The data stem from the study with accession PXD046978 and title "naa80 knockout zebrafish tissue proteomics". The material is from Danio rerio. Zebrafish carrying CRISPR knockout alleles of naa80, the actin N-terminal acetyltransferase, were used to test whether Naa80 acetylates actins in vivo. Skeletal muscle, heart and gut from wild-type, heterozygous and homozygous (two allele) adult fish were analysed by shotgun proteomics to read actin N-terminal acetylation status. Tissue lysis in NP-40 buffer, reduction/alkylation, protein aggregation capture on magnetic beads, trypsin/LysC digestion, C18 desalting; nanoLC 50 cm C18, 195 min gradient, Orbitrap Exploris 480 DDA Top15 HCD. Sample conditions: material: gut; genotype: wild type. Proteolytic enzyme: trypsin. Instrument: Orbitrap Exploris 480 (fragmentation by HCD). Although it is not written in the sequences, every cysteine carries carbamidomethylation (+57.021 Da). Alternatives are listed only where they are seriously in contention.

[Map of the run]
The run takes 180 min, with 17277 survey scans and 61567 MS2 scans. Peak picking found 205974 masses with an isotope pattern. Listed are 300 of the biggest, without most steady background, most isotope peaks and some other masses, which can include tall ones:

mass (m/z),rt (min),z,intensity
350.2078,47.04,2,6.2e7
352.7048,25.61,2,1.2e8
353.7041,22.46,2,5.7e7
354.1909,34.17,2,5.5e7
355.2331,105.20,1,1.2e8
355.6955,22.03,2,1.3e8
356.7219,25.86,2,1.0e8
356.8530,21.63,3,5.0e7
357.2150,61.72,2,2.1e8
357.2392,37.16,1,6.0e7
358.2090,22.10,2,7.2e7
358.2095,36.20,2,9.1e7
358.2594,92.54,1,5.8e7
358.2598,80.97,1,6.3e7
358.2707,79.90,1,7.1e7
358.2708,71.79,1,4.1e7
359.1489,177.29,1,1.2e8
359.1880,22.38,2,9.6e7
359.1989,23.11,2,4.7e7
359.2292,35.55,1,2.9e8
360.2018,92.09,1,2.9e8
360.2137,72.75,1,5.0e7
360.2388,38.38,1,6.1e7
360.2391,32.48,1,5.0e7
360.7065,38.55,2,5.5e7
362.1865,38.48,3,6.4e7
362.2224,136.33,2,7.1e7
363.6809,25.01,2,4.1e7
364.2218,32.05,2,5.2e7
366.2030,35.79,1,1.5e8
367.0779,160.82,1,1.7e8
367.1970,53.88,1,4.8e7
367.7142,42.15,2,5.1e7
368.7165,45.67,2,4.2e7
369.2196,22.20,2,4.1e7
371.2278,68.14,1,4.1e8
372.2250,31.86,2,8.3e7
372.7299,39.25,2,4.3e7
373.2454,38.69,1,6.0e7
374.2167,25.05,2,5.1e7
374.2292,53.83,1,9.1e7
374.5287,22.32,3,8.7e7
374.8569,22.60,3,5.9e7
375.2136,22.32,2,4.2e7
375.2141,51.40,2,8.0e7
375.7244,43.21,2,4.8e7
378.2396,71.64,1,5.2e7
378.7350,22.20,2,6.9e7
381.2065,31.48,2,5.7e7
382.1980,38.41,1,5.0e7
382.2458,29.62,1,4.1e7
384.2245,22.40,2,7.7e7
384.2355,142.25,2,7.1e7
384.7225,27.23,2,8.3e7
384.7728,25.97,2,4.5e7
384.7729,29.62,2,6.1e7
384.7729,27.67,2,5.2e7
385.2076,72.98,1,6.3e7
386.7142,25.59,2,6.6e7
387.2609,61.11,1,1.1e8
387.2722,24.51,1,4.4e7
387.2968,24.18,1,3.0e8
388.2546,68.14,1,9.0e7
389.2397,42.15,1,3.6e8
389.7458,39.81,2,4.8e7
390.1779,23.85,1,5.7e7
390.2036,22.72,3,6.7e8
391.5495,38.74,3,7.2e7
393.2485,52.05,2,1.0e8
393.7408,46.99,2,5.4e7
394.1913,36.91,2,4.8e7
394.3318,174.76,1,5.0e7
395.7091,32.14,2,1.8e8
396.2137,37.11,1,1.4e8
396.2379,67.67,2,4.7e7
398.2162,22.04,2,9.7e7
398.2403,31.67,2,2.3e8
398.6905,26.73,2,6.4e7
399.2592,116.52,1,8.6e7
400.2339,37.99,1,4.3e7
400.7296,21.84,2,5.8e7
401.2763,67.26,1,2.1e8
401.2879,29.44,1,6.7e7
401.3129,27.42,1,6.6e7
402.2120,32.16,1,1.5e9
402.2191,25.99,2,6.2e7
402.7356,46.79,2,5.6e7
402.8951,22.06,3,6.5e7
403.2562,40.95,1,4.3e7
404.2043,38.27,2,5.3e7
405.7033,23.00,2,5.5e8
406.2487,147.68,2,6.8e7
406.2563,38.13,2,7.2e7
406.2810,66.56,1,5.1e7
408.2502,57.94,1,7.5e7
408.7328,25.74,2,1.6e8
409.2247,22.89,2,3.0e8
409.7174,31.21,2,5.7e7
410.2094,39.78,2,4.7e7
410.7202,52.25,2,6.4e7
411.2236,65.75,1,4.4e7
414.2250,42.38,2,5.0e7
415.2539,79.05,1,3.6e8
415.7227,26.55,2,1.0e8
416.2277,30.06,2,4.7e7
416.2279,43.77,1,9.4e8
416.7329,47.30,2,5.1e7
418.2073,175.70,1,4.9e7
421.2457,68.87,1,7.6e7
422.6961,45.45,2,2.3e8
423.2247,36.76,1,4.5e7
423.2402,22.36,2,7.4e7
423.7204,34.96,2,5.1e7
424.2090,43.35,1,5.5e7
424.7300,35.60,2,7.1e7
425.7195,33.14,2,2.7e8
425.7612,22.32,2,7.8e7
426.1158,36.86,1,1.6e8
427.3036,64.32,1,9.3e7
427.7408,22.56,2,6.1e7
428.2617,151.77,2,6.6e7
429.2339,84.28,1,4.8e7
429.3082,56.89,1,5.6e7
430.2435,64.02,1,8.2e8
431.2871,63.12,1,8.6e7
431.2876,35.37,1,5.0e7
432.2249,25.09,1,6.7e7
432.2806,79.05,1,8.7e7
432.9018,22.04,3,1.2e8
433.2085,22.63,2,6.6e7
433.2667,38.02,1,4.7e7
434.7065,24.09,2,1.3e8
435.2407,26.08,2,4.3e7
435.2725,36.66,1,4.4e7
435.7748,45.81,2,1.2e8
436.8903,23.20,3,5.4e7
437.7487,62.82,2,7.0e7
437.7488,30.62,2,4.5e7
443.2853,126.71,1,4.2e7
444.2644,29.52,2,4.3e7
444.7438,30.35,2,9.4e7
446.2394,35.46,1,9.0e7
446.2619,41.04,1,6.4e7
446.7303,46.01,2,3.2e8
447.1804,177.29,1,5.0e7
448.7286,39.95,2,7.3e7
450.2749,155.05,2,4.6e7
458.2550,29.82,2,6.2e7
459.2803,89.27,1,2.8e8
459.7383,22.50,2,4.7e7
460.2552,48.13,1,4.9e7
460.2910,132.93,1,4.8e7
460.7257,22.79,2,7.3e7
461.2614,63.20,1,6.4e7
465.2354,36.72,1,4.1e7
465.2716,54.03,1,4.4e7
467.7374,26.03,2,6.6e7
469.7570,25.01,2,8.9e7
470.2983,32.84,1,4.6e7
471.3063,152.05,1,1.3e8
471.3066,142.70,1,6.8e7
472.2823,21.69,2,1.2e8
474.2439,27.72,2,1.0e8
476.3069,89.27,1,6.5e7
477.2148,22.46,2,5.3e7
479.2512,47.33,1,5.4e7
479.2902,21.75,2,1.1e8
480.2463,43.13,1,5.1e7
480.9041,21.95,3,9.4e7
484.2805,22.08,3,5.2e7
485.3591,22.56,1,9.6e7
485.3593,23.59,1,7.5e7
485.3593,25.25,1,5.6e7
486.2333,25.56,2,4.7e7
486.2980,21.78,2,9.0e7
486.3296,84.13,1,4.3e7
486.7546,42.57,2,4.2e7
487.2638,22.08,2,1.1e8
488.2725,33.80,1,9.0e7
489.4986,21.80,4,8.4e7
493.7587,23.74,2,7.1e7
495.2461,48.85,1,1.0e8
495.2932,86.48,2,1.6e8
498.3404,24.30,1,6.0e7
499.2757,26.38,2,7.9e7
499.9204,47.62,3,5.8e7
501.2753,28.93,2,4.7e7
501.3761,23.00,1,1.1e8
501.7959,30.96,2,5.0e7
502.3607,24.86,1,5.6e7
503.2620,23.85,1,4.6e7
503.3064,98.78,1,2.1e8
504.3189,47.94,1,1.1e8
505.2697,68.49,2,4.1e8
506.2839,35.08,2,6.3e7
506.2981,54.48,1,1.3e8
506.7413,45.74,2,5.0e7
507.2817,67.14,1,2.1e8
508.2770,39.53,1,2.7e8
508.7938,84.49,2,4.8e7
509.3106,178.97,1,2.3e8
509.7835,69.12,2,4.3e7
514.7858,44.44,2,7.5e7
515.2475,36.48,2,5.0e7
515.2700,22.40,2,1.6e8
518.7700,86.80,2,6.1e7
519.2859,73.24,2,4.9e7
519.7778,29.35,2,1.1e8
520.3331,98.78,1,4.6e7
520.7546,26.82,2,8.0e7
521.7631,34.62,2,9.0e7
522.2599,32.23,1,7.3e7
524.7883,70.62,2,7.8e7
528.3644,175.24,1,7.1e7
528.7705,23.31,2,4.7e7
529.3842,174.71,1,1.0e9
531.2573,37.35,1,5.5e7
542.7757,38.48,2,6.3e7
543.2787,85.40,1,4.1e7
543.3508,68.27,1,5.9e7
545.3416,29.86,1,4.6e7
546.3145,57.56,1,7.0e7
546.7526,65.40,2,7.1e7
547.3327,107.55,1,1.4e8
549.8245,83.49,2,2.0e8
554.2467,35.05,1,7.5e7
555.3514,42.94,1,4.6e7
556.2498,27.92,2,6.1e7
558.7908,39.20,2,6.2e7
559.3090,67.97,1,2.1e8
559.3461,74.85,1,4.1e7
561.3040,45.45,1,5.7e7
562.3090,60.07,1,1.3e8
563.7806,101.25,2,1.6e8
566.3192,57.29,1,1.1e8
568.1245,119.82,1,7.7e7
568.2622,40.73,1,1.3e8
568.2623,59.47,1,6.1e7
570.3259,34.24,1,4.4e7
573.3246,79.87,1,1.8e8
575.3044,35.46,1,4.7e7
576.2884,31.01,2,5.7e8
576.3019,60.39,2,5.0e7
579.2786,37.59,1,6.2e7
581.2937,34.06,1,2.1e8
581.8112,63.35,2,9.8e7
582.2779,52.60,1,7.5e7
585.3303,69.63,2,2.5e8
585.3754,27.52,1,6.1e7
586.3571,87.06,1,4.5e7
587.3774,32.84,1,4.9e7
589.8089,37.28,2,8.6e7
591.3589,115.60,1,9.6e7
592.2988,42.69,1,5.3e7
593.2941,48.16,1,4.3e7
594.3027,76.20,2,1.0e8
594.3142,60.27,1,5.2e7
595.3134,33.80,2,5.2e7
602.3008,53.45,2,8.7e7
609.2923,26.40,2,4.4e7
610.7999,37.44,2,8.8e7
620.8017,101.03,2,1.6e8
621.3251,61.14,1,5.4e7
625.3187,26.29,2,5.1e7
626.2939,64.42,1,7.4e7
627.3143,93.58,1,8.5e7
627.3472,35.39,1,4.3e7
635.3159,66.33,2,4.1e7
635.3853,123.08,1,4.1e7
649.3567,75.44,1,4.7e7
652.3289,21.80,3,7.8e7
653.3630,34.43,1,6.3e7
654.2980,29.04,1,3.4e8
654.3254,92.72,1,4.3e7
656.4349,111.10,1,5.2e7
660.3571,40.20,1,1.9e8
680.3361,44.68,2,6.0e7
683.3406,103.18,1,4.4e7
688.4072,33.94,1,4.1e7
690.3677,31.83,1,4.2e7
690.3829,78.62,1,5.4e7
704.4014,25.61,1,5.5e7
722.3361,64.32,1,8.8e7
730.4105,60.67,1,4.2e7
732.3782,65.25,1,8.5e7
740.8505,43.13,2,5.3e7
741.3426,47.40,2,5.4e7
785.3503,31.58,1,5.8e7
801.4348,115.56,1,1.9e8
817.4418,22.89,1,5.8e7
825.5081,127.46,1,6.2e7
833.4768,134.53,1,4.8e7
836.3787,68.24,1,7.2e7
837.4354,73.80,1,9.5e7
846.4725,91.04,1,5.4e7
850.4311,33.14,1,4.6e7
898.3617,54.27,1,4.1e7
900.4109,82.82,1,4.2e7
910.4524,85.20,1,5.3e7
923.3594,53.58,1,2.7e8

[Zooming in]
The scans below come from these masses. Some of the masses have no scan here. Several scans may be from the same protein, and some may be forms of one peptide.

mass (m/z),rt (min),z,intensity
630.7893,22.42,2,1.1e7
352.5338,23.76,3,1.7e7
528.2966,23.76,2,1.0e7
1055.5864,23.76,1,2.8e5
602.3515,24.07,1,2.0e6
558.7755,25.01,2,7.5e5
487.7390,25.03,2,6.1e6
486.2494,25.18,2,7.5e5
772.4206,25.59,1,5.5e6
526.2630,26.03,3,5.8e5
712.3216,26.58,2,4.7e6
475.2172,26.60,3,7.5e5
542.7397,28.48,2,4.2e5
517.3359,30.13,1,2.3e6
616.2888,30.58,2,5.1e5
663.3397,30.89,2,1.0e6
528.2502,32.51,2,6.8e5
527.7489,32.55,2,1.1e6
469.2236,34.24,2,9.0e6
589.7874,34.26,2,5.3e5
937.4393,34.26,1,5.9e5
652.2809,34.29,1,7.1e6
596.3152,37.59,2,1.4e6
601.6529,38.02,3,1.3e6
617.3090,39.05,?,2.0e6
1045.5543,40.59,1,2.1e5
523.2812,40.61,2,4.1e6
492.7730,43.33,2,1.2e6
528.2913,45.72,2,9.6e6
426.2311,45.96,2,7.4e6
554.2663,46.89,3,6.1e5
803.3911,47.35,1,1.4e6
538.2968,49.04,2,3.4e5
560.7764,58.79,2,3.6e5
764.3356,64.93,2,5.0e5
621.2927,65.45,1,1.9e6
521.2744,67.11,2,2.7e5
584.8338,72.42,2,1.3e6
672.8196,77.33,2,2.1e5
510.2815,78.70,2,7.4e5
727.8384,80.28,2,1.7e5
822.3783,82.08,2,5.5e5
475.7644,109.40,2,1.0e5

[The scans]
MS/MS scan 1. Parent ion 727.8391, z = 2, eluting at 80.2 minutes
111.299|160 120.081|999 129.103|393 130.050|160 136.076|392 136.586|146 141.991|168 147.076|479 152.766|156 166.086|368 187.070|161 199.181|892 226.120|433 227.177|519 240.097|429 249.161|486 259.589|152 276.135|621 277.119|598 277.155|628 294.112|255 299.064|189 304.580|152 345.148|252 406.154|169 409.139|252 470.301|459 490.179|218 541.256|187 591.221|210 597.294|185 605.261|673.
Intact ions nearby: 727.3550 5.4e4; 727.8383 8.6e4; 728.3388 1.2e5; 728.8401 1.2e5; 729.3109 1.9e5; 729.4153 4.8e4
Interpreted peaks: -
Rank 1: no peptide assigned

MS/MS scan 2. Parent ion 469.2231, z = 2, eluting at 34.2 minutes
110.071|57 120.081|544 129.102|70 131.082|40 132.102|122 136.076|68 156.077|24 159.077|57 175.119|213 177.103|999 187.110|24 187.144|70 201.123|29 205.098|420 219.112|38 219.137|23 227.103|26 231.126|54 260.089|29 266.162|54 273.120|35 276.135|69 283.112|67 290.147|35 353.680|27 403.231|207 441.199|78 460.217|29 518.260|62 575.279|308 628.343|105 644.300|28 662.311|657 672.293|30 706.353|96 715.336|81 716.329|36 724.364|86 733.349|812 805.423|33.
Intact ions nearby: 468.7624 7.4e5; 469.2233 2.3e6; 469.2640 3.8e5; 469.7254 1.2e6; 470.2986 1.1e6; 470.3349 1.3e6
Interpreted peaks: 177.103: a2; 733.349: y7; 662.311: y6; 120.081: imm. F; 205.098: b2; 575.279: y5; 175.119: y1; 403.231: y3; 715.336: y7-H2O; 276.135: b3; 518.260: y4; 159.077: internal AS; 131.082: internal AS-CO; 219.112: internal FA; 716.329: y7-NH3; 273.120: y2-NH3; 290.147: y2; 460.217: precursor-H2O²⁺; 260.089: internal SGD; 644.300: y6-H2O
Rank 1: GFASGDIDR
ID confidence: very high, 99%

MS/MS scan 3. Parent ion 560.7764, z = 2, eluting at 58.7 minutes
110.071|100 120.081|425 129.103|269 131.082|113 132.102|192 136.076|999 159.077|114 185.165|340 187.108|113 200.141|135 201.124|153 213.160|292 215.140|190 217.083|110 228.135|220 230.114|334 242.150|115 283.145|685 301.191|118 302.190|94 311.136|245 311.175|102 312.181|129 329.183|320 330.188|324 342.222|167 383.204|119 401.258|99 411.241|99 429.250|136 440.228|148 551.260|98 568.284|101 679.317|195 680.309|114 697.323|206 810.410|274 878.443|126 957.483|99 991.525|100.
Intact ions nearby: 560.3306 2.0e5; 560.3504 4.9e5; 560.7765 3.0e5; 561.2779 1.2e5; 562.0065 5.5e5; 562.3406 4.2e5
Interpreted peaks: 136.076: imm. Y; 283.145: a2; 120.081: imm. F; 810.410: y7; 311.136: b2; 228.135: y2-H2O; 697.323: y6; 679.317: y6-H2O; 132.102: y1; 440.228: y4; 383.204: y3; 680.309: y6-NH3; 568.284: y5; 110.071: imm. H; 957.483: y8; 551.260: y5-NH3
Rank 1: YFIEQGHNI
ID confidence: very high, 99%

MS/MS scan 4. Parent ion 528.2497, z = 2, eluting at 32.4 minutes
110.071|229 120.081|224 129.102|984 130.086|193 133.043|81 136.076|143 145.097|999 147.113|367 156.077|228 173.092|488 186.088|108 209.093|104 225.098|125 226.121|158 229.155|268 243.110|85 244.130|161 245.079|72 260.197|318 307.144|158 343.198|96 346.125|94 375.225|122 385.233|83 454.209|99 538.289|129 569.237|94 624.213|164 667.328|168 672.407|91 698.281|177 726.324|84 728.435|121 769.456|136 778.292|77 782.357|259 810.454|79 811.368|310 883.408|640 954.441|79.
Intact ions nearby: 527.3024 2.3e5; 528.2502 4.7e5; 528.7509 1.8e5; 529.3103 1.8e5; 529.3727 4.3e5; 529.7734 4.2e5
Interpreted peaks: 129.102: y1-H2O; 147.113: y1; 811.368: y6; 120.081: imm. F; 130.086: y1-NH3; 698.281: y5; 244.130: b2; 307.144: y2; 226.121: b2-H2O; 454.209: y3; 569.237: y4; 133.043: imm. C(cam)
Rank 1: DKLEDFCK selected as M+1
ID confidence: very high, 99%

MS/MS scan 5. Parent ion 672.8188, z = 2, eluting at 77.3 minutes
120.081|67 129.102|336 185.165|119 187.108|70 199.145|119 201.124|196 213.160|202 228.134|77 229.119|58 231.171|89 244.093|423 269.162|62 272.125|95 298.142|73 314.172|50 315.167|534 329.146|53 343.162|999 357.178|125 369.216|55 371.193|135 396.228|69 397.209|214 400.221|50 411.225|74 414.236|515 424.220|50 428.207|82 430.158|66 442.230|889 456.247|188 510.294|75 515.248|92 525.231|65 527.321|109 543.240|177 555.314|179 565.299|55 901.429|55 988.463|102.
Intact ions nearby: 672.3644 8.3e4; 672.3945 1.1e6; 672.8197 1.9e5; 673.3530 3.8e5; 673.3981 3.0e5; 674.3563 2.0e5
Interpreted peaks: 201.124: a2; 357.178: b3; 988.463: y9; 269.162: y2; 229.119: b2; 901.429: y8
Rank 1: DLQSSEELSSHL
ID confidence: moderate, 75%

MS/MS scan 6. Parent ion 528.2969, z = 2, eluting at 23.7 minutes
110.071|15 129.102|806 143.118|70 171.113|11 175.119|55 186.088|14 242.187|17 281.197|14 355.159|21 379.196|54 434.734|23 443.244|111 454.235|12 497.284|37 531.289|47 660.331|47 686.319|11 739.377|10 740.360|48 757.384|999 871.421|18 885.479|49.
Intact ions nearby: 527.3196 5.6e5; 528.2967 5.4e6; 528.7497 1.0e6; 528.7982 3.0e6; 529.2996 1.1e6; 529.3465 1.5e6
Interpreted peaks: 757.384: y6; 443.244: y7²⁺; 143.118: a2; 175.119: y1; 379.196: y6²⁺; 885.479: y7; 740.360: y6-NH3; 531.289: y4; 660.331: y5; 434.734: y7-NH3²⁺; 355.159: internal PEQ; 242.187: internal LK; 281.197: b3-H2O; 171.113: b2; 739.377: y6-H2O
Rank 1: GLKPEQVER
ID confidence: very high, 99%

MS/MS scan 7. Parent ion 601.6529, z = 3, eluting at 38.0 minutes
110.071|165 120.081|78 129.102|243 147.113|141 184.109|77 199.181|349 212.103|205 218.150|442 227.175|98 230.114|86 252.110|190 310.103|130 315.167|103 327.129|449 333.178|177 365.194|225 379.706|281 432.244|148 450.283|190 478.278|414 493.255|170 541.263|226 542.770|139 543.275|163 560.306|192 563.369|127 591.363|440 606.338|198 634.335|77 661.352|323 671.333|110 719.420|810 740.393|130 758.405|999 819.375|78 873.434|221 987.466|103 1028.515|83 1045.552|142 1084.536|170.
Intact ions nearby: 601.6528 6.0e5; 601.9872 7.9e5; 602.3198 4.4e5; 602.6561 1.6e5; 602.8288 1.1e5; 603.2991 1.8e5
Interpreted peaks: 758.405: y7; 719.420: b6; 327.129: internal PND; 218.150: y2; 591.363: b5; 478.278: b4; 199.181: a2; 661.352: y6; 379.706: y7²⁺; 129.102: y1-H2O; 541.263: internal PTQVD; 365.194: internal INH; 873.434: y8; 212.103: internal PN; 560.306: y5; 252.110: internal NH; 450.283: a4; 333.178: y3; 1084.536: y10; 493.255: internal NHIQ; 110.071: imm. H; 543.275: y5-NH3; 432.244: y4; 1045.552: b9; 147.113: y1; 542.770: y10²⁺; 740.393: y7-H2O; 563.369: a5; 987.466: y9; 315.167: y3-H2O; 227.175: b2; 230.114: internal TQ; 1028.515: b9-NH3; 184.109: internal PN-CO
Rank 1: IINHIQPNDPTQVDAK
ID confidence: very high, 99%

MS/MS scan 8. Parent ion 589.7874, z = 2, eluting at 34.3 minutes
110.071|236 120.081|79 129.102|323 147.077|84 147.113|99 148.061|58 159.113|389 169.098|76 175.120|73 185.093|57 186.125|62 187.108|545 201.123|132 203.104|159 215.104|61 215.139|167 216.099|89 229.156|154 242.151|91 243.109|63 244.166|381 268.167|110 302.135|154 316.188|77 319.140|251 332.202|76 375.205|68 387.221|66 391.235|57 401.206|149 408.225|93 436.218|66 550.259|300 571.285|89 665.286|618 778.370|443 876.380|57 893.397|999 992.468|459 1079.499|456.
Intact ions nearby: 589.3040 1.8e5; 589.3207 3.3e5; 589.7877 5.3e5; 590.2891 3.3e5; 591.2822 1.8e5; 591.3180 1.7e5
Interpreted peaks: 893.397: y8; 665.286: y6; 187.108: b2; 992.468: y9; 1079.499: y10; 778.370: y7; 159.113: a2; 550.259: y5; 302.135: internal SVD; 401.206: b4; 268.167: b3-H2O; 169.098: b2-H2O; 175.120: y1; 436.218: y4; 215.104: internal VD; 876.380: y8-NH3
Rank 1: VSVDIDNSSSR
ID confidence: very high, 99%

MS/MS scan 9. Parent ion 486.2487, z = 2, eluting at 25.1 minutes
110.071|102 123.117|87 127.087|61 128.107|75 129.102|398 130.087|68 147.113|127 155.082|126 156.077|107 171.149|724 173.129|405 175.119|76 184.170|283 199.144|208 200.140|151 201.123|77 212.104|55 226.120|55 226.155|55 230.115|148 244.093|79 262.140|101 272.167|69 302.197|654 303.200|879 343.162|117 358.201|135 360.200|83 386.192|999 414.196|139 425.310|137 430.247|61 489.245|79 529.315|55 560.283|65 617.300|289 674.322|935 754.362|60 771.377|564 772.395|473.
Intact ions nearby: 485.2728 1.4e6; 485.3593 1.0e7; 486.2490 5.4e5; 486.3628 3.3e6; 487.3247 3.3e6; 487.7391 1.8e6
Interpreted peaks: 386.192: y8²⁺; 674.322: y7; 771.377: y8; 173.129: a2; 617.300: y6; 360.200: y3; 489.245: y4; 201.123: b2; 175.119: y1; 560.283: y5; 754.362: y8-NH3; 212.104: internal PGG
Rank 1: SLPGGAEANR
ID confidence: very high, 99%

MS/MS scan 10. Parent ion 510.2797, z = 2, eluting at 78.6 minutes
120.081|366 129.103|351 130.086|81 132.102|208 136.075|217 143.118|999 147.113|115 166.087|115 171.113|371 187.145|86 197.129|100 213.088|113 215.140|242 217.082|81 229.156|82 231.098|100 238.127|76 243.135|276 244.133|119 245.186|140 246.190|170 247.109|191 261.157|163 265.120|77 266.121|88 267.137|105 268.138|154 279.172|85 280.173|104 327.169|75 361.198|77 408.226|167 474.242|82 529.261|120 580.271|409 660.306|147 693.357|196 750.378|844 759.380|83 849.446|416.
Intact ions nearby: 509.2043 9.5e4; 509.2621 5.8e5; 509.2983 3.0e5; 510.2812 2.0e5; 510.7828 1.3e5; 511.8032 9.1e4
Interpreted peaks: 143.118: a2; 750.378: y7; 849.446: y8; 580.271: y5; 171.113: b2; 120.081: imm. F; 129.103: y1-H2O; 693.357: y6; 408.226: y3; 261.157: y2; 244.133: y2-NH3; 147.113: y1; 130.086: y1-NH3
Rank 1: GIVGLGDFNK
ID confidence: very high, 99%

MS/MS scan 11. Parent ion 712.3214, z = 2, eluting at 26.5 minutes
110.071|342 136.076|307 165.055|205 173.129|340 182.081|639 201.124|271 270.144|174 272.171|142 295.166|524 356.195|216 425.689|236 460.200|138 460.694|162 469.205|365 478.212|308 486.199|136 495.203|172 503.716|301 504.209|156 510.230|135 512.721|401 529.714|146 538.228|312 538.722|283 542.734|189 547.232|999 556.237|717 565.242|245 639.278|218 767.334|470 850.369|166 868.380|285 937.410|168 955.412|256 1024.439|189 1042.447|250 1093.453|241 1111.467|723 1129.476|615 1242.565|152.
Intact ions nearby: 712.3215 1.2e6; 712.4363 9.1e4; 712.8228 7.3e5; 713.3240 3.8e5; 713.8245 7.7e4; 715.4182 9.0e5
Interpreted peaks: 1111.467: b10-H2O; 556.237: b10-H2O²⁺; 182.081: y1; 1129.476: b10; 295.166: y2; 767.334: b6; 512.721: b9-H2O²⁺; 469.205: b8-H2O²⁺; 110.071: imm. H; 173.129: internal SL-CO; 478.212: b8²⁺; 136.076: imm. Y; 868.380: b7; 201.124: internal SL; 955.412: b8; 1042.447: b9; 565.242: b10²⁺; 425.689: b7-H2O²⁺; 639.278: b5; 1024.439: b9-H2O; 937.410: b8-H2O; 850.369: b7-H2O; 1242.565: b11; 510.230: b4
Rank 1: HKDEEQTSSSLY
ID confidence: very high, 99%

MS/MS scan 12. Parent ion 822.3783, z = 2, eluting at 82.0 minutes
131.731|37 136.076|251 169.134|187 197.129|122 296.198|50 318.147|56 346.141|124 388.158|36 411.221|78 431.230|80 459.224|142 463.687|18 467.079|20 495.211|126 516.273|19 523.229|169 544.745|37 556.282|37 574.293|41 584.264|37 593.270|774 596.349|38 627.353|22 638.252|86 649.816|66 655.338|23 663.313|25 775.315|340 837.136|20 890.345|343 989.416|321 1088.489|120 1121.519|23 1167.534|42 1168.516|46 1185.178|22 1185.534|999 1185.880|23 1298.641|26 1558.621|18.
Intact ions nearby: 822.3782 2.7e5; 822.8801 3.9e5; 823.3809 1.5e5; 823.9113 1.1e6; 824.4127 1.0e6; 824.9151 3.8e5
Interpreted peaks: 1185.534: y10; 593.270: y10²⁺; 890.345: y7; 775.315: y6; 989.416: y8; 136.076: imm. Y; 169.134: internal PV-CO; 523.229: y4; 459.224: b4; 495.211: y8²⁺; 346.141: b3; 197.129: internal PV; 1088.489: y9; 638.252: y5; 431.230: a4; 649.816: y11²⁺; 318.147: a3; 296.198: internal PVV; 1168.516: y10-NH3; 1167.534: y10-H2O; 584.264: y10-H2O²⁺; 544.745: y9²⁺; 556.282: b5; 1298.641: y11; 663.313: internal PVVDHD; 655.338: b6; 1121.519: b10; 627.353: a6
Rank 1: (-17.03)-QAYLPVVDHDTCSR
ID confidence: very high, 99%

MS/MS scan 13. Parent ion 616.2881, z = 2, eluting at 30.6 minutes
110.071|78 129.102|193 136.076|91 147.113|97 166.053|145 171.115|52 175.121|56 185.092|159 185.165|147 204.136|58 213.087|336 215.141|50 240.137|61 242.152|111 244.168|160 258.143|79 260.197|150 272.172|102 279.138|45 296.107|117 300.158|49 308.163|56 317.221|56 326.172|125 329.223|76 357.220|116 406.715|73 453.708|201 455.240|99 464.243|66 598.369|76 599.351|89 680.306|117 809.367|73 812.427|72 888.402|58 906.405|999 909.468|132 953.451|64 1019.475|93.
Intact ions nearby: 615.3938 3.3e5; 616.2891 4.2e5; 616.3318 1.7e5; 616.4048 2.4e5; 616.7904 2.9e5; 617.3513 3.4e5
Interpreted peaks: 906.405: y8; 213.087: b2; 453.708: y8²⁺; 129.102: y1-H2O; 185.092: a2; 326.172: b3; 680.306: y6; 147.113: y1; 1019.475: y9; 258.143: y2-H2O; 464.243: y4; 888.402: y8-H2O; 308.163: b3-H2O
Rank 1: DPLPESESTEK
ID confidence: very high, 99%

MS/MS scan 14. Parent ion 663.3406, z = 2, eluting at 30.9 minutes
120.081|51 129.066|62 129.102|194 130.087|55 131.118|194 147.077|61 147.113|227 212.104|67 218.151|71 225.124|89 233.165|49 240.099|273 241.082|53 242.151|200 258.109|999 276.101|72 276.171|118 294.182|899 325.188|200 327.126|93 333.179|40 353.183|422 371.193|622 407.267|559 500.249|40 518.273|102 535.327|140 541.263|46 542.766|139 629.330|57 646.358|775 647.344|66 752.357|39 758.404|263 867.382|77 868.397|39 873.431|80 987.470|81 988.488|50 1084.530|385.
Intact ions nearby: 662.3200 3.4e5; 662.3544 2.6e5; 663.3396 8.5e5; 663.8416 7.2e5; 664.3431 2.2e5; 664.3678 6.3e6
Compared with scan 7, the neutral mass is about 477.27 Da lighter. Shared peaks include scan 7's y1, y2, y3, y7, y8, y9, y10 and y10²⁺. Moved by the same mass: scan 7's b6 to 242.151 (b2 here).
Interpreted peaks: 371.193: y7-NH3²⁺; 1084.530: y10; 758.404: y7; 147.113: y1; 242.151: b2; 129.102: y1-H2O; 542.766: y10²⁺; 225.124: b2-NH3; 987.470: y9; 873.431: y8; 218.151: y2; 130.087: y1-NH3; 541.263: internal PTQVD; 333.179: y3
Rank 1: IQPNDPTQVDAK
ID confidence: very high, 99%

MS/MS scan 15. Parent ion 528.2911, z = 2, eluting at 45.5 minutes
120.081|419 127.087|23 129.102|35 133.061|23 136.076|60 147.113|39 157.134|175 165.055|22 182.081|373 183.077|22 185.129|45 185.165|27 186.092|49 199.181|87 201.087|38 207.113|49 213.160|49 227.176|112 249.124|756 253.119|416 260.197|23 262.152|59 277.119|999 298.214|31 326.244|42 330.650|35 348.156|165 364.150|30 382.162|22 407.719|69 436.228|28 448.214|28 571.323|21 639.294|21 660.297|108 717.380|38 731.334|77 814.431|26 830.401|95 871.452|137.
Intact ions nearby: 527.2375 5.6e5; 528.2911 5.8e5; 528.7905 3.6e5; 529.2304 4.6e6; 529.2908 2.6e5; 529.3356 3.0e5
Interpreted peaks: 157.134: a2; 871.452: y8; 407.719: y7²⁺; 185.129: b2; 147.113: y1; 717.380: y6; 129.102: y1-H2O; 436.228: y8²⁺; 814.431: y7; 260.197: y2
Rank 1: ALGPDNEVLK
ID confidence: moderate, 80%

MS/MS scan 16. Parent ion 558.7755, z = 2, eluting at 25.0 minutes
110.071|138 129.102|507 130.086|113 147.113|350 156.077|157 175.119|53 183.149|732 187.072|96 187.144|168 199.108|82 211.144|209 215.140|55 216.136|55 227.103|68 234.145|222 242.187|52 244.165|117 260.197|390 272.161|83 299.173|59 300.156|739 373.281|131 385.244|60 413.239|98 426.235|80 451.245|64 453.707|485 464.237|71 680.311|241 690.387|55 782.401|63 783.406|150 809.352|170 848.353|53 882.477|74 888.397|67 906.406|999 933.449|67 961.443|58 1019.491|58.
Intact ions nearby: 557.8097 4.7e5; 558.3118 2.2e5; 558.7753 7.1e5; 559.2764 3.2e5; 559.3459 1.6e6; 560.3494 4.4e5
Compared with scan 13, the neutral mass is about 115.03 Da lighter. Shared peaks include scan 13's y1, y4, y6, y8, y8²⁺ and y9. Moved by the same mass: that scan's b3 to 211.144 (b2 here).
Interpreted peaks: 906.406: y8; 183.149: a2; 129.102: y1-H2O; 453.707: y8²⁺; 147.113: y1; 680.311: y6; 211.144: b2; 809.352: y7; 130.086: y1-NH3; 199.108: internal PE-CO; 464.237: y4; 227.103: internal PE; 888.397: y8-H2O; 1019.491: y9
Rank 1: PLPESESTEK
ID confidence: very high, 99%

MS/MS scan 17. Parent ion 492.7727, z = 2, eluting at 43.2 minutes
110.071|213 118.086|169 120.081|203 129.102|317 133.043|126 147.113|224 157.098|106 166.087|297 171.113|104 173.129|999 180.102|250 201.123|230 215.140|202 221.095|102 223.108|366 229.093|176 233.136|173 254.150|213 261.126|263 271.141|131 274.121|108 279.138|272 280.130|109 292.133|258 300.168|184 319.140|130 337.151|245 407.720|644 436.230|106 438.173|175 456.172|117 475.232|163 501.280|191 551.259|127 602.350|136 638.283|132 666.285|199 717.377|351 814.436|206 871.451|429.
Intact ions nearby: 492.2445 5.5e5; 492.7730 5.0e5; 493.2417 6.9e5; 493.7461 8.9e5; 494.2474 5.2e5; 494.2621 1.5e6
Interpreted peaks: 407.720: y7²⁺; 871.451: y8; 717.377: y6; 129.102: y1-H2O; 147.113: y1; 814.436: y7; 602.350: y5; 456.172: internal PDNE; 436.230: y8²⁺; 171.113: b2
Rank 1: LGPDNEVLK
ID confidence: very high, 99%

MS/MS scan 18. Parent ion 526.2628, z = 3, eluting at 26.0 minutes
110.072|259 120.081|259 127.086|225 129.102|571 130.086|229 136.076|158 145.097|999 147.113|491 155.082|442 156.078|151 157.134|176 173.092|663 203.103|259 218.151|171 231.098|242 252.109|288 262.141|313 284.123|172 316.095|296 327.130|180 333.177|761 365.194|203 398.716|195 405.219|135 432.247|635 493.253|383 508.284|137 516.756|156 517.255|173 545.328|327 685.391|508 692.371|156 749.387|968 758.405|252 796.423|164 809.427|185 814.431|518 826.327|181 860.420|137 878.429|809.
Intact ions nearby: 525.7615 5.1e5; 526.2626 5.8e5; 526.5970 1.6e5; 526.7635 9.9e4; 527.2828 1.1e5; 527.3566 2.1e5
Against scan 7, this peptide measures about 226.17 Da lighter. Shared peaks include that scan's y1, y2, y3, y4 and y7. Moved by the same mass: that scan's b4 to 252.109 (b2 here), b5 to 365.194 (b3 here), b6 to 493.253 (b4 here).
Interpreted peaks: 333.177: y3; 432.247: y4; 129.102: y1-H2O; 147.113: y1; 493.253: b4; 252.109: b2; 110.072: imm. H; 758.405: y7; 130.086: y1-NH3; 365.194: b3; 327.130: internal PND; 218.151: y2
Rank 1: NHIQPNDPTQVDAK
ID confidence: very high, 99%

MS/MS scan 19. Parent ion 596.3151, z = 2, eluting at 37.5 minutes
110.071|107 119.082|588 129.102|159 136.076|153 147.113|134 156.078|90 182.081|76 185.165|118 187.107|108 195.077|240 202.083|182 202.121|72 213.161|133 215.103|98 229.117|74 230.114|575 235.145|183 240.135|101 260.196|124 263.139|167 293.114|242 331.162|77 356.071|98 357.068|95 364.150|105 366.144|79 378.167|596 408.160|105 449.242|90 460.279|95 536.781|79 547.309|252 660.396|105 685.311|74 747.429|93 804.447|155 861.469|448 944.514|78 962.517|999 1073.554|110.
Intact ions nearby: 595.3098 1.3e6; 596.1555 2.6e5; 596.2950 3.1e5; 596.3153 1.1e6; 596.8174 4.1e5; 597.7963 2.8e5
Interpreted peaks: 962.517: y10; 230.114: b2; 861.469: y9; 547.309: y5; 202.083: internal GGS; 129.102: y1-H2O; 804.447: y8; 147.113: y1; 260.196: y2; 1073.554: y11-NH3; 660.396: y6; 460.279: y4; 747.429: y7; 536.781: y11-H2O²⁺; 944.514: y10-H2O; 331.162: b3; 202.121: a2
Rank 1: TQTGGSLSAELK
ID confidence: very high, 99%

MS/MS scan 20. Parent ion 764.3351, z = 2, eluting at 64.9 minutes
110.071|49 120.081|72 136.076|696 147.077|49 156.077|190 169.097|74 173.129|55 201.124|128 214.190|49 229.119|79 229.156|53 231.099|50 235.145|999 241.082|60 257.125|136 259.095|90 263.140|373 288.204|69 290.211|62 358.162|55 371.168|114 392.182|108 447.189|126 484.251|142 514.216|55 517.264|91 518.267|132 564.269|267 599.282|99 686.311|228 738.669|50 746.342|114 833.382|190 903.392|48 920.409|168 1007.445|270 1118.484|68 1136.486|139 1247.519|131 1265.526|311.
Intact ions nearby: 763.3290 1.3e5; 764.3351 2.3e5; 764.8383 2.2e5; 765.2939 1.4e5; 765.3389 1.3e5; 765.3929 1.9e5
Interpreted peaks: 235.145: a2; 136.076: imm. Y; 263.140: b2; 1265.526: y11; 1007.445: y9; 686.311: y6; 156.077: y1; 833.382: y7; 920.409: y8; 484.251: y4; 1136.486: y10; 257.125: y2; 1247.519: y11-H2O; 201.124: internal VE-CO; 371.168: y3; 392.182: b3; 599.282: y5; 259.095: internal EE; 229.119: internal VE; 120.081: imm. F; 1118.484: y10-H2O; 241.082: internal EE-H2O; 358.162: internal VEE; 231.099: internal EE-CO; 110.071: imm. H; 903.392: y8-NH3
Rank 1: YVEESSFSDLNTH
ID confidence: very high, 99%

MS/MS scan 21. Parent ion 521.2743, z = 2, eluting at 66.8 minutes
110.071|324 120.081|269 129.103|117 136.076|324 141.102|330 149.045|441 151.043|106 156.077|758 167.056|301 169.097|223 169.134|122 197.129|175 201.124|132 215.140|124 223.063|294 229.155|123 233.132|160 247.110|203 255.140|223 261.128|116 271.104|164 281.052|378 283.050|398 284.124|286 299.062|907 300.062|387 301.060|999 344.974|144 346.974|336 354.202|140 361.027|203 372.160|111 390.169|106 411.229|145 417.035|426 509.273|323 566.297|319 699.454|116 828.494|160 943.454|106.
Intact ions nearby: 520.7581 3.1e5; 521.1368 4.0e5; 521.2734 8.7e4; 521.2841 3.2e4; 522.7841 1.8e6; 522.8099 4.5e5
Interpreted peaks: 156.077: y1; 136.076: imm. Y; 110.071: imm. H; 566.297: y5; 271.104: y2
Rank 1: QAYLPVVDH
ID confidence: low, 40%

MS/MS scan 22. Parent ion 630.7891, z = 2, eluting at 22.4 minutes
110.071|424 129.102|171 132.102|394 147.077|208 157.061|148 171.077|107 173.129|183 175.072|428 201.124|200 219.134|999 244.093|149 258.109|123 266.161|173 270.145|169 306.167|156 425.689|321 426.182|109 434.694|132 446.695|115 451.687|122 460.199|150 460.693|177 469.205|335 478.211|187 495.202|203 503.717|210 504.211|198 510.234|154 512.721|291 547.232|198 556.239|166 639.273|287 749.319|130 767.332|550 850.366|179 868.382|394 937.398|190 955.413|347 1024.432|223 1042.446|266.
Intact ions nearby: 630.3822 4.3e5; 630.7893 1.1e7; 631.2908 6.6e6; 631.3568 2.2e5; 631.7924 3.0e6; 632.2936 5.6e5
Relative to scan 11, the neutral mass is about 163.06 Da lighter. Shared peaks include that scan's b4, b5, b6, b7, b8, b8²⁺ and b9. Moved by the same mass: that scan's y2 to 132.102 (y1 here).
Interpreted peaks: 219.134: y2; 767.332: b6; 175.072: internal SS; 110.071: imm. H; 132.102: y1; 868.382: b7; 955.413: b8; 469.205: b8-H2O²⁺; 425.689: b7-H2O²⁺; 512.721: b9-H2O²⁺; 639.273: b5; 1042.446: b9; 1024.432: b9-H2O; 147.077: internal SS-CO; 201.124: y2-H2O; 937.398: b8-H2O; 478.211: b8²⁺; 850.366: b7-H2O; 266.161: b2; 556.239: b10-H2O²⁺; 306.167: y3; 510.234: b4; 157.061: internal SS-H2O; 434.694: b7²⁺; 749.319: b6-H2O; 258.109: internal EQ; 426.182: b7-NH3²⁺
Rank 1: HKDEEQTSSSL
ID confidence: very high, 99%

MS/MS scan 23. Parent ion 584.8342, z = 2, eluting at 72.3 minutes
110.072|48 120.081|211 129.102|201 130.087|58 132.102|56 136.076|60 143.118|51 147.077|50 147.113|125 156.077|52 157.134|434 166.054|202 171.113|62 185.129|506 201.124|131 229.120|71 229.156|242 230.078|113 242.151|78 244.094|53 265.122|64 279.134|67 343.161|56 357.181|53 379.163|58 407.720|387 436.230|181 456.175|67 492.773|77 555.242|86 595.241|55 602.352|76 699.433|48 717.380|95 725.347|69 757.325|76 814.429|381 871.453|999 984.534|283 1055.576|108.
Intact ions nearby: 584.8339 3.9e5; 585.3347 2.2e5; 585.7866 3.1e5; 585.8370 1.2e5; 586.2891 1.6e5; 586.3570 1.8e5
Relative to scan 17, this peptide measures about 184.12 Da heavier. Recurring here: that scan's y1, y5, y6, y7, y7²⁺, y8 and y8²⁺.
Interpreted peaks: 871.453: y8; 185.129: b2; 157.134: a2; 407.720: y7²⁺; 814.429: y7; 984.534: y9; 129.102: y1-H2O; 436.230: y8²⁺; 201.124: internal EV-CO; 147.113: y1; 230.078: internal DN; 1055.576: y10; 717.380: y6; 555.242: internal PDNEV; 242.151: internal ALG; 492.773: y9²⁺; 602.352: y5; 229.120: internal EV; 456.175: internal PDNE; 171.113: internal LG; 130.087: y1-NH3; 343.161: internal NEV; 244.094: internal NE; 143.118: internal LG-CO
Rank 1: LALGPDNEVLK
ID confidence: very high, 99%

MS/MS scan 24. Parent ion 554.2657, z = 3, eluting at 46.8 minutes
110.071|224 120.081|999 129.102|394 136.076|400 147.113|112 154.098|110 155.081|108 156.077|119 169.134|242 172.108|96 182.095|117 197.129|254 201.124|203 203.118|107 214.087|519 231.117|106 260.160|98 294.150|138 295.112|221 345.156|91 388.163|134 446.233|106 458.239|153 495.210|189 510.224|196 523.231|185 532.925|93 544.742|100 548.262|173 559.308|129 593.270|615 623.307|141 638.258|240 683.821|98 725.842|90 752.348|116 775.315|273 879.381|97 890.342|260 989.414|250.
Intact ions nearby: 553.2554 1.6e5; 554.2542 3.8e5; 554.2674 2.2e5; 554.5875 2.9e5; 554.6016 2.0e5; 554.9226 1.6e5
Relative to scan 12, this peptide measures about 17.03 Da heavier. Recurring here: that scan's y4, y5, y6, y7, y8, y8²⁺, y9²⁺ and y10²⁺.
Interpreted peaks: 593.270: y10²⁺; 136.076: imm. Y; 775.315: y6; 890.342: y7; 197.129: internal PV; 989.414: y8; 169.134: internal PV-CO; 638.258: y5; 110.071: imm. H; 495.210: y8²⁺; 523.231: y4; 548.262: precursor-H2O³⁺; 458.239: b4-H2O; 388.163: y6²⁺; 182.095: b2-H2O; 544.742: y9²⁺; 172.108: a2; 345.156: b3-H2O
Rank 1: QAYLPVVDHDTCSR
ID confidence: very high, 99%

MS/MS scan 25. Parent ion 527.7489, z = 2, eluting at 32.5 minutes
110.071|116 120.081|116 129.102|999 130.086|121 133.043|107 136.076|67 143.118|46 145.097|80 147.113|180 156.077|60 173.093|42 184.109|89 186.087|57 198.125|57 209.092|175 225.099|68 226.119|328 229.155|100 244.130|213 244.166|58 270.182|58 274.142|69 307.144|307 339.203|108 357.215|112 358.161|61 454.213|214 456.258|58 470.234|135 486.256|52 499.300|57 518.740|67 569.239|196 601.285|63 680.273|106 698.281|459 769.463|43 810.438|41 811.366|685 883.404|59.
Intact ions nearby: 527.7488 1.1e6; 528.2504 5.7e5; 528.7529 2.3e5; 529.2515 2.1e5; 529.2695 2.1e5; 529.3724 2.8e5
Interpreted peaks: 129.102: y1-H2O; 811.366: y6; 698.281: y5; 226.119: b2-H2O; 307.144: y2; 454.213: y3; 244.130: b2; 569.239: y4; 147.113: y1; 470.234: y7²⁺; 130.086: y1-NH3; 120.081: imm. F; 357.215: b3; 339.203: b3-H2O; 133.043: imm. C(cam); 680.273: y5-H2O; 518.740: precursor-H2O²⁺; 601.285: b5; 358.161: internal LED; 486.256: b4
Rank 1: DKLEDFCK
ID confidence: very high, 99%

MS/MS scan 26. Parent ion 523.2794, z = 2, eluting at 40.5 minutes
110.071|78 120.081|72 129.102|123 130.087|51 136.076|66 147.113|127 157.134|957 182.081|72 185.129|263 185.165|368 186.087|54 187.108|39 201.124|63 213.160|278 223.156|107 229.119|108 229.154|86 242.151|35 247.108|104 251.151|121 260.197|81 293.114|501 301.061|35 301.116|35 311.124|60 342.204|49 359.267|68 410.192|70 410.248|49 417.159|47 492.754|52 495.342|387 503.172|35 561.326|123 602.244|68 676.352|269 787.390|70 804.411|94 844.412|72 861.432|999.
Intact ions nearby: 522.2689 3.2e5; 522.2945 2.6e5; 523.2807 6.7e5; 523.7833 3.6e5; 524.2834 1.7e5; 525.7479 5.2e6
Interpreted peaks: 861.432: y8; 157.134: a2; 185.165: internal VL-CO; 213.160: internal VL; 676.352: y6; 185.129: b2; 147.113: y1; 561.326: y5; 129.102: y1-H2O; 804.411: y7; 260.197: y2; 844.412: y8-NH3; 787.390: y7-NH3; 359.267: y3; 186.087: internal GQ; 130.087: y1-NH3; 417.159: internal DSDV; 301.116: internal GQD; 242.151: b3
Rank 1: ALGQDSDVLK
ID confidence: very high, 99%

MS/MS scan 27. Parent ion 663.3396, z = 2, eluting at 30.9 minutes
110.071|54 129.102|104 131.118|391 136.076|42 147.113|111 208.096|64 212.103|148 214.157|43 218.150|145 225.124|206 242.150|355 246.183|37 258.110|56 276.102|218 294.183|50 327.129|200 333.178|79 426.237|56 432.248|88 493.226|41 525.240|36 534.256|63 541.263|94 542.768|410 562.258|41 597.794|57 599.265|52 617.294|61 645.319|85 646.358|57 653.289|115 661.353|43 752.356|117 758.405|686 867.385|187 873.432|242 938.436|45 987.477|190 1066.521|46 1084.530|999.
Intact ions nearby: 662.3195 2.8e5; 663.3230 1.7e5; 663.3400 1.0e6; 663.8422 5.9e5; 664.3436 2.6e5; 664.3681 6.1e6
Same precursor as scan 14 and at about the same time. Recurring here: scan 14's y1, y2, y3, y7, y8, y9, y10 and y10²⁺.
Interpreted peaks: 1084.530: y10; 758.405: y7; 542.768: y10²⁺; 242.150: b2; 873.432: y8; 225.124: b2-NH3; 327.129: internal PND; 987.477: y9; 212.103: internal PN; 218.150: y2; 653.289: internal PNDPTQ; 147.113: y1; 129.102: y1-H2O; 541.263: internal PTQVD; 432.248: y4; 333.178: y3; 534.256: y10-NH3²⁺; 597.794: y11-H2O²⁺; 426.237: internal PTQV; 1066.521: y10-H2O; 214.157: a2; 661.353: y6
Rank 1: IQPNDPTQVDAK
ID confidence: very high, 99%

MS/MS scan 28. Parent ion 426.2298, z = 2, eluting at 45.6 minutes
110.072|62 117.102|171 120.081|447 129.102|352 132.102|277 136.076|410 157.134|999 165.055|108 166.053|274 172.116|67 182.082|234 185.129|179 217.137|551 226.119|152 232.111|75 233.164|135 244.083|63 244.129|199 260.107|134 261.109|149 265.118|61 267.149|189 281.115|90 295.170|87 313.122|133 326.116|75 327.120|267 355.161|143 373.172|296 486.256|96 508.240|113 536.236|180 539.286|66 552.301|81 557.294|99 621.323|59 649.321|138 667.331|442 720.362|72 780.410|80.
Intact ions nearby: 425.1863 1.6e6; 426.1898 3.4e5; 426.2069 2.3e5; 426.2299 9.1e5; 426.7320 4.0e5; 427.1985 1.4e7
Interpreted peaks: 157.134: a2; 667.331: y5; 136.076: imm. Y; 373.172: internal DKE; 132.102: y1; 536.236: internal DKEY; 185.129: b2; 355.161: internal DKE-H2O; 649.321: y5-H2O; 557.294: b5; 486.256: internal LDKE; 295.170: y2; 552.301: y4; 780.410: y6; 720.362: b6; 539.286: b5-H2O
Rank 1: ALDKEYL
ID confidence: very high, 98%

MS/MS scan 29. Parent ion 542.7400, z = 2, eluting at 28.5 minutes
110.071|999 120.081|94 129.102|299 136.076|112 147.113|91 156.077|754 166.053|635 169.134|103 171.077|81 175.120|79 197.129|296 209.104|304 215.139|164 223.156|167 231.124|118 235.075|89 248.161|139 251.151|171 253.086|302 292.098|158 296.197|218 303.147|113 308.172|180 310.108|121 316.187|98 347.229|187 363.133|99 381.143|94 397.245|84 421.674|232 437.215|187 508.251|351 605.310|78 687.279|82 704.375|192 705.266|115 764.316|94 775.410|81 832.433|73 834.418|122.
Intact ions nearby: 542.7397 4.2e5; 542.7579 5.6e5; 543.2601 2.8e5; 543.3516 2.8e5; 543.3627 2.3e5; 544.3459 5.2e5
Interpreted peaks: 110.071: imm. H; 156.077: y1; 421.674: y7²⁺; 215.139: a2; 303.147: y2; 764.316: b7-H2O; 120.081: imm. F; 687.279: y6-H2O
Rank 1: ELHDDTAFH
ID confidence: low, 60%

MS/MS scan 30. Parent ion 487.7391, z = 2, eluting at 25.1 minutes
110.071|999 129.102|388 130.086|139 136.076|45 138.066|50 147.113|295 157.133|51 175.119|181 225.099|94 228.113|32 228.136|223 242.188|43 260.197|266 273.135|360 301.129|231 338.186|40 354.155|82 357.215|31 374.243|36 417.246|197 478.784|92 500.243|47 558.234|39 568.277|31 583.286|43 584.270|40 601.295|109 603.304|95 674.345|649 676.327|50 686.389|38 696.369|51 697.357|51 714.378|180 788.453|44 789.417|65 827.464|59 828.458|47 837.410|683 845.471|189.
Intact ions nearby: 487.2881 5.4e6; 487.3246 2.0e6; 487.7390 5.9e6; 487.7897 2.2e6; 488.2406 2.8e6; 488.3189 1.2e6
Interpreted peaks: 110.071: imm. H; 837.410: y7; 674.345: y6; 273.135: a2; 301.129: b2; 417.246: y3; 175.119: y1; 603.304: y5; 354.155: b3-H2O; 136.076: imm. Y; 558.234: b5
Rank 1: HYAADLER
ID confidence: very high, 99%

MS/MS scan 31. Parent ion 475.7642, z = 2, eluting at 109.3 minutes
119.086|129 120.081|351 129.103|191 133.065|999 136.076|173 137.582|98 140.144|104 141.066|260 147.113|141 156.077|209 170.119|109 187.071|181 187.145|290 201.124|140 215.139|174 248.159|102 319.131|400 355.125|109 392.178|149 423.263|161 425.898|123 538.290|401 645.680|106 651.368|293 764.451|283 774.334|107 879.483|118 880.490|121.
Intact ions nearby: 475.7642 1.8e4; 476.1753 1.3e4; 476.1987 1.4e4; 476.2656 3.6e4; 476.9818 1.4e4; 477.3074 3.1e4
Interpreted peaks: 538.290: y4; 651.368: y5; 764.451: y6; 129.103: y1-H2O; 187.071: b2; 136.076: imm. Y; 423.263: y3; 147.113: y1; 880.490: y7 M+1; 879.483: y7
Rank 1: ADLLDYIK
ID confidence: very high, 98%

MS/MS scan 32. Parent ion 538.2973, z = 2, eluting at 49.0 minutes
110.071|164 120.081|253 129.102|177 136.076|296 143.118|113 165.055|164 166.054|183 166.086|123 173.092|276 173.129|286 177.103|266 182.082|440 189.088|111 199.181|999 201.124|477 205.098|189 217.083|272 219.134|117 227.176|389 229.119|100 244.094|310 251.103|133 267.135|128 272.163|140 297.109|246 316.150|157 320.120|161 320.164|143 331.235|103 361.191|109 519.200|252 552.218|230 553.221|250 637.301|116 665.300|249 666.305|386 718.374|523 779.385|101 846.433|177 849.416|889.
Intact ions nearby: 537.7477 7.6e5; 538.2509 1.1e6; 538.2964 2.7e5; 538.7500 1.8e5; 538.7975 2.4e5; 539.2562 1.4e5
Interpreted peaks: 199.181: a2; 849.416: y9; 718.374: y8; 201.124: y2-NH3; 227.176: b2; 129.102: y1-H2O; 331.235: y3
Rank 1: IIMGASGDLAK
ID confidence: low, 55%

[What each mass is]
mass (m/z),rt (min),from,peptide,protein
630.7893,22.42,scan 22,HKDEEQTSSSL,aoc2
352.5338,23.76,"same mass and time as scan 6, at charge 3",GLKPEQVER,got2a
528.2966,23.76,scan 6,GLKPEQVER,got2a
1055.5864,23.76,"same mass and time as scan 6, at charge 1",GLKPEQVER,got2a
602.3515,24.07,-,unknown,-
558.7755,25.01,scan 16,PLPESESTEK,aoc2
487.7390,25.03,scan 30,HYAADLER,hprt1
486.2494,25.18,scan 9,SLPGGAEANR,g6pd
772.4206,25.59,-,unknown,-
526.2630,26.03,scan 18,NHIQPNDPTQVDAK,mt-atp8
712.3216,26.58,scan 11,HKDEEQTSSSLY,aoc2
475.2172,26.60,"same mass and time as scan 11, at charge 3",HKDEEQTSSSLY,aoc2
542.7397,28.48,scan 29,ELHDDTAFH (uncertain),"g6pd, if the peptide is right"
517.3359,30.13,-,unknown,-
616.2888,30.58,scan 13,DPLPESESTEK,aoc2
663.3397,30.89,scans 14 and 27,IQPNDPTQVDAK,mt-atp8
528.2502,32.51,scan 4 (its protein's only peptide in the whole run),DKLEDFCK selected as M+1,ftr94 (rests on one peptide)
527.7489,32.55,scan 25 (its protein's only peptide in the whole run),DKLEDFCK,ftr94 (rests on one peptide)
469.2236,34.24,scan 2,GFASGDIDR,got2a
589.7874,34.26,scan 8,VSVDIDNSSSR,si:dkey-172m14.1
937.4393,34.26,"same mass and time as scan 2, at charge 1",GFASGDIDR,got2a
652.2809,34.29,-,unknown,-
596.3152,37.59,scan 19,TQTGGSLSAELK,cela1.3
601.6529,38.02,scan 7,IINHIQPNDPTQVDAK,mt-atp8
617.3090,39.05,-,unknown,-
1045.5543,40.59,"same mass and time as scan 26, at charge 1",ALGQDSDVLK,a variant or close relative of got2a
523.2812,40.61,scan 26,ALGQDSDVLK,a variant or close relative of got2a
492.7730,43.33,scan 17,LGPDNEVLK,got2a
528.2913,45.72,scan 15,ALGPDNEVLK (uncertain),"got2a, if the peptide is right"
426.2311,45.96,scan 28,ALDKEYL,a variant or close relative of got2a
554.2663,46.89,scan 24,QAYLPVVDHDTCSR,cela1.3
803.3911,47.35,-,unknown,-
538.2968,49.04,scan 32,IIMGASGDLAK (uncertain),"g6pd, if the peptide is right"
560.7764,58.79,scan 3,YFIEQGHNI,got2a
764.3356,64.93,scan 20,YVEESSFSDLNTH,g6pd
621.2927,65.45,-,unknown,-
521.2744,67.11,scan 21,QAYLPVVDH (only a guess),"cela1.3, if the peptide is right"
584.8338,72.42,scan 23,LALGPDNEVLK,got2a
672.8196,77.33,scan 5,DLQSSEELSSHL (uncertain),"g6pd, if the peptide is right"
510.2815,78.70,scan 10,GIVGLGDFNK,a variant or close relative of got2a
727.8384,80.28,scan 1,unknown,-
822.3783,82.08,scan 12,(-17.03)-QAYLPVVDHDTCSR,cela1.3
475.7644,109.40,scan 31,ADLLDYIK,hprt1

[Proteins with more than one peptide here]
- Scans 2, 3, 6, 10, 17, 23, 26 and 28: 8 peptides of Aspartate aminotransferase, mitochondrial (got2a, Q7SYK7) or of its close relatives. Scan 15 may belong here too.
- Scans 7, 14, 18 and 27: 3 peptides of ATP synthase F(0) complex subunit 8 (mt-atp8, Q9MIY6). These scans cover residues 28-43 of its 54 residues.
- Scans 9 and 20: 2 peptides of Glucose-6-phosphate 1-dehydrogenase (g6pd, A0A8M2B959). These scans cover residues 131-143 and 146-155 of its 534 residues. Scans 5, 29 and 32 may belong here too.
- Scans 11, 13, 16 and 22: 4 peptides of Amine oxidase (aoc2, A0A8M1N4I9). These scans cover residues 601-611 and 625-636 of its 754 residues.
- Scans 12, 19 and 24: 2 peptides of pancreatic elastase (cela1.3, A0A8M9PRR3). These scans cover residues 179-204 of its 283 residues. Scan 21 may belong here too.
- Scans 30 and 31: 2 peptides of Hypoxanthine phosphoribosyltransferase (hprt1, Q7ZV49). These scans cover residues 27-34 and 76-83 of its 218 residues.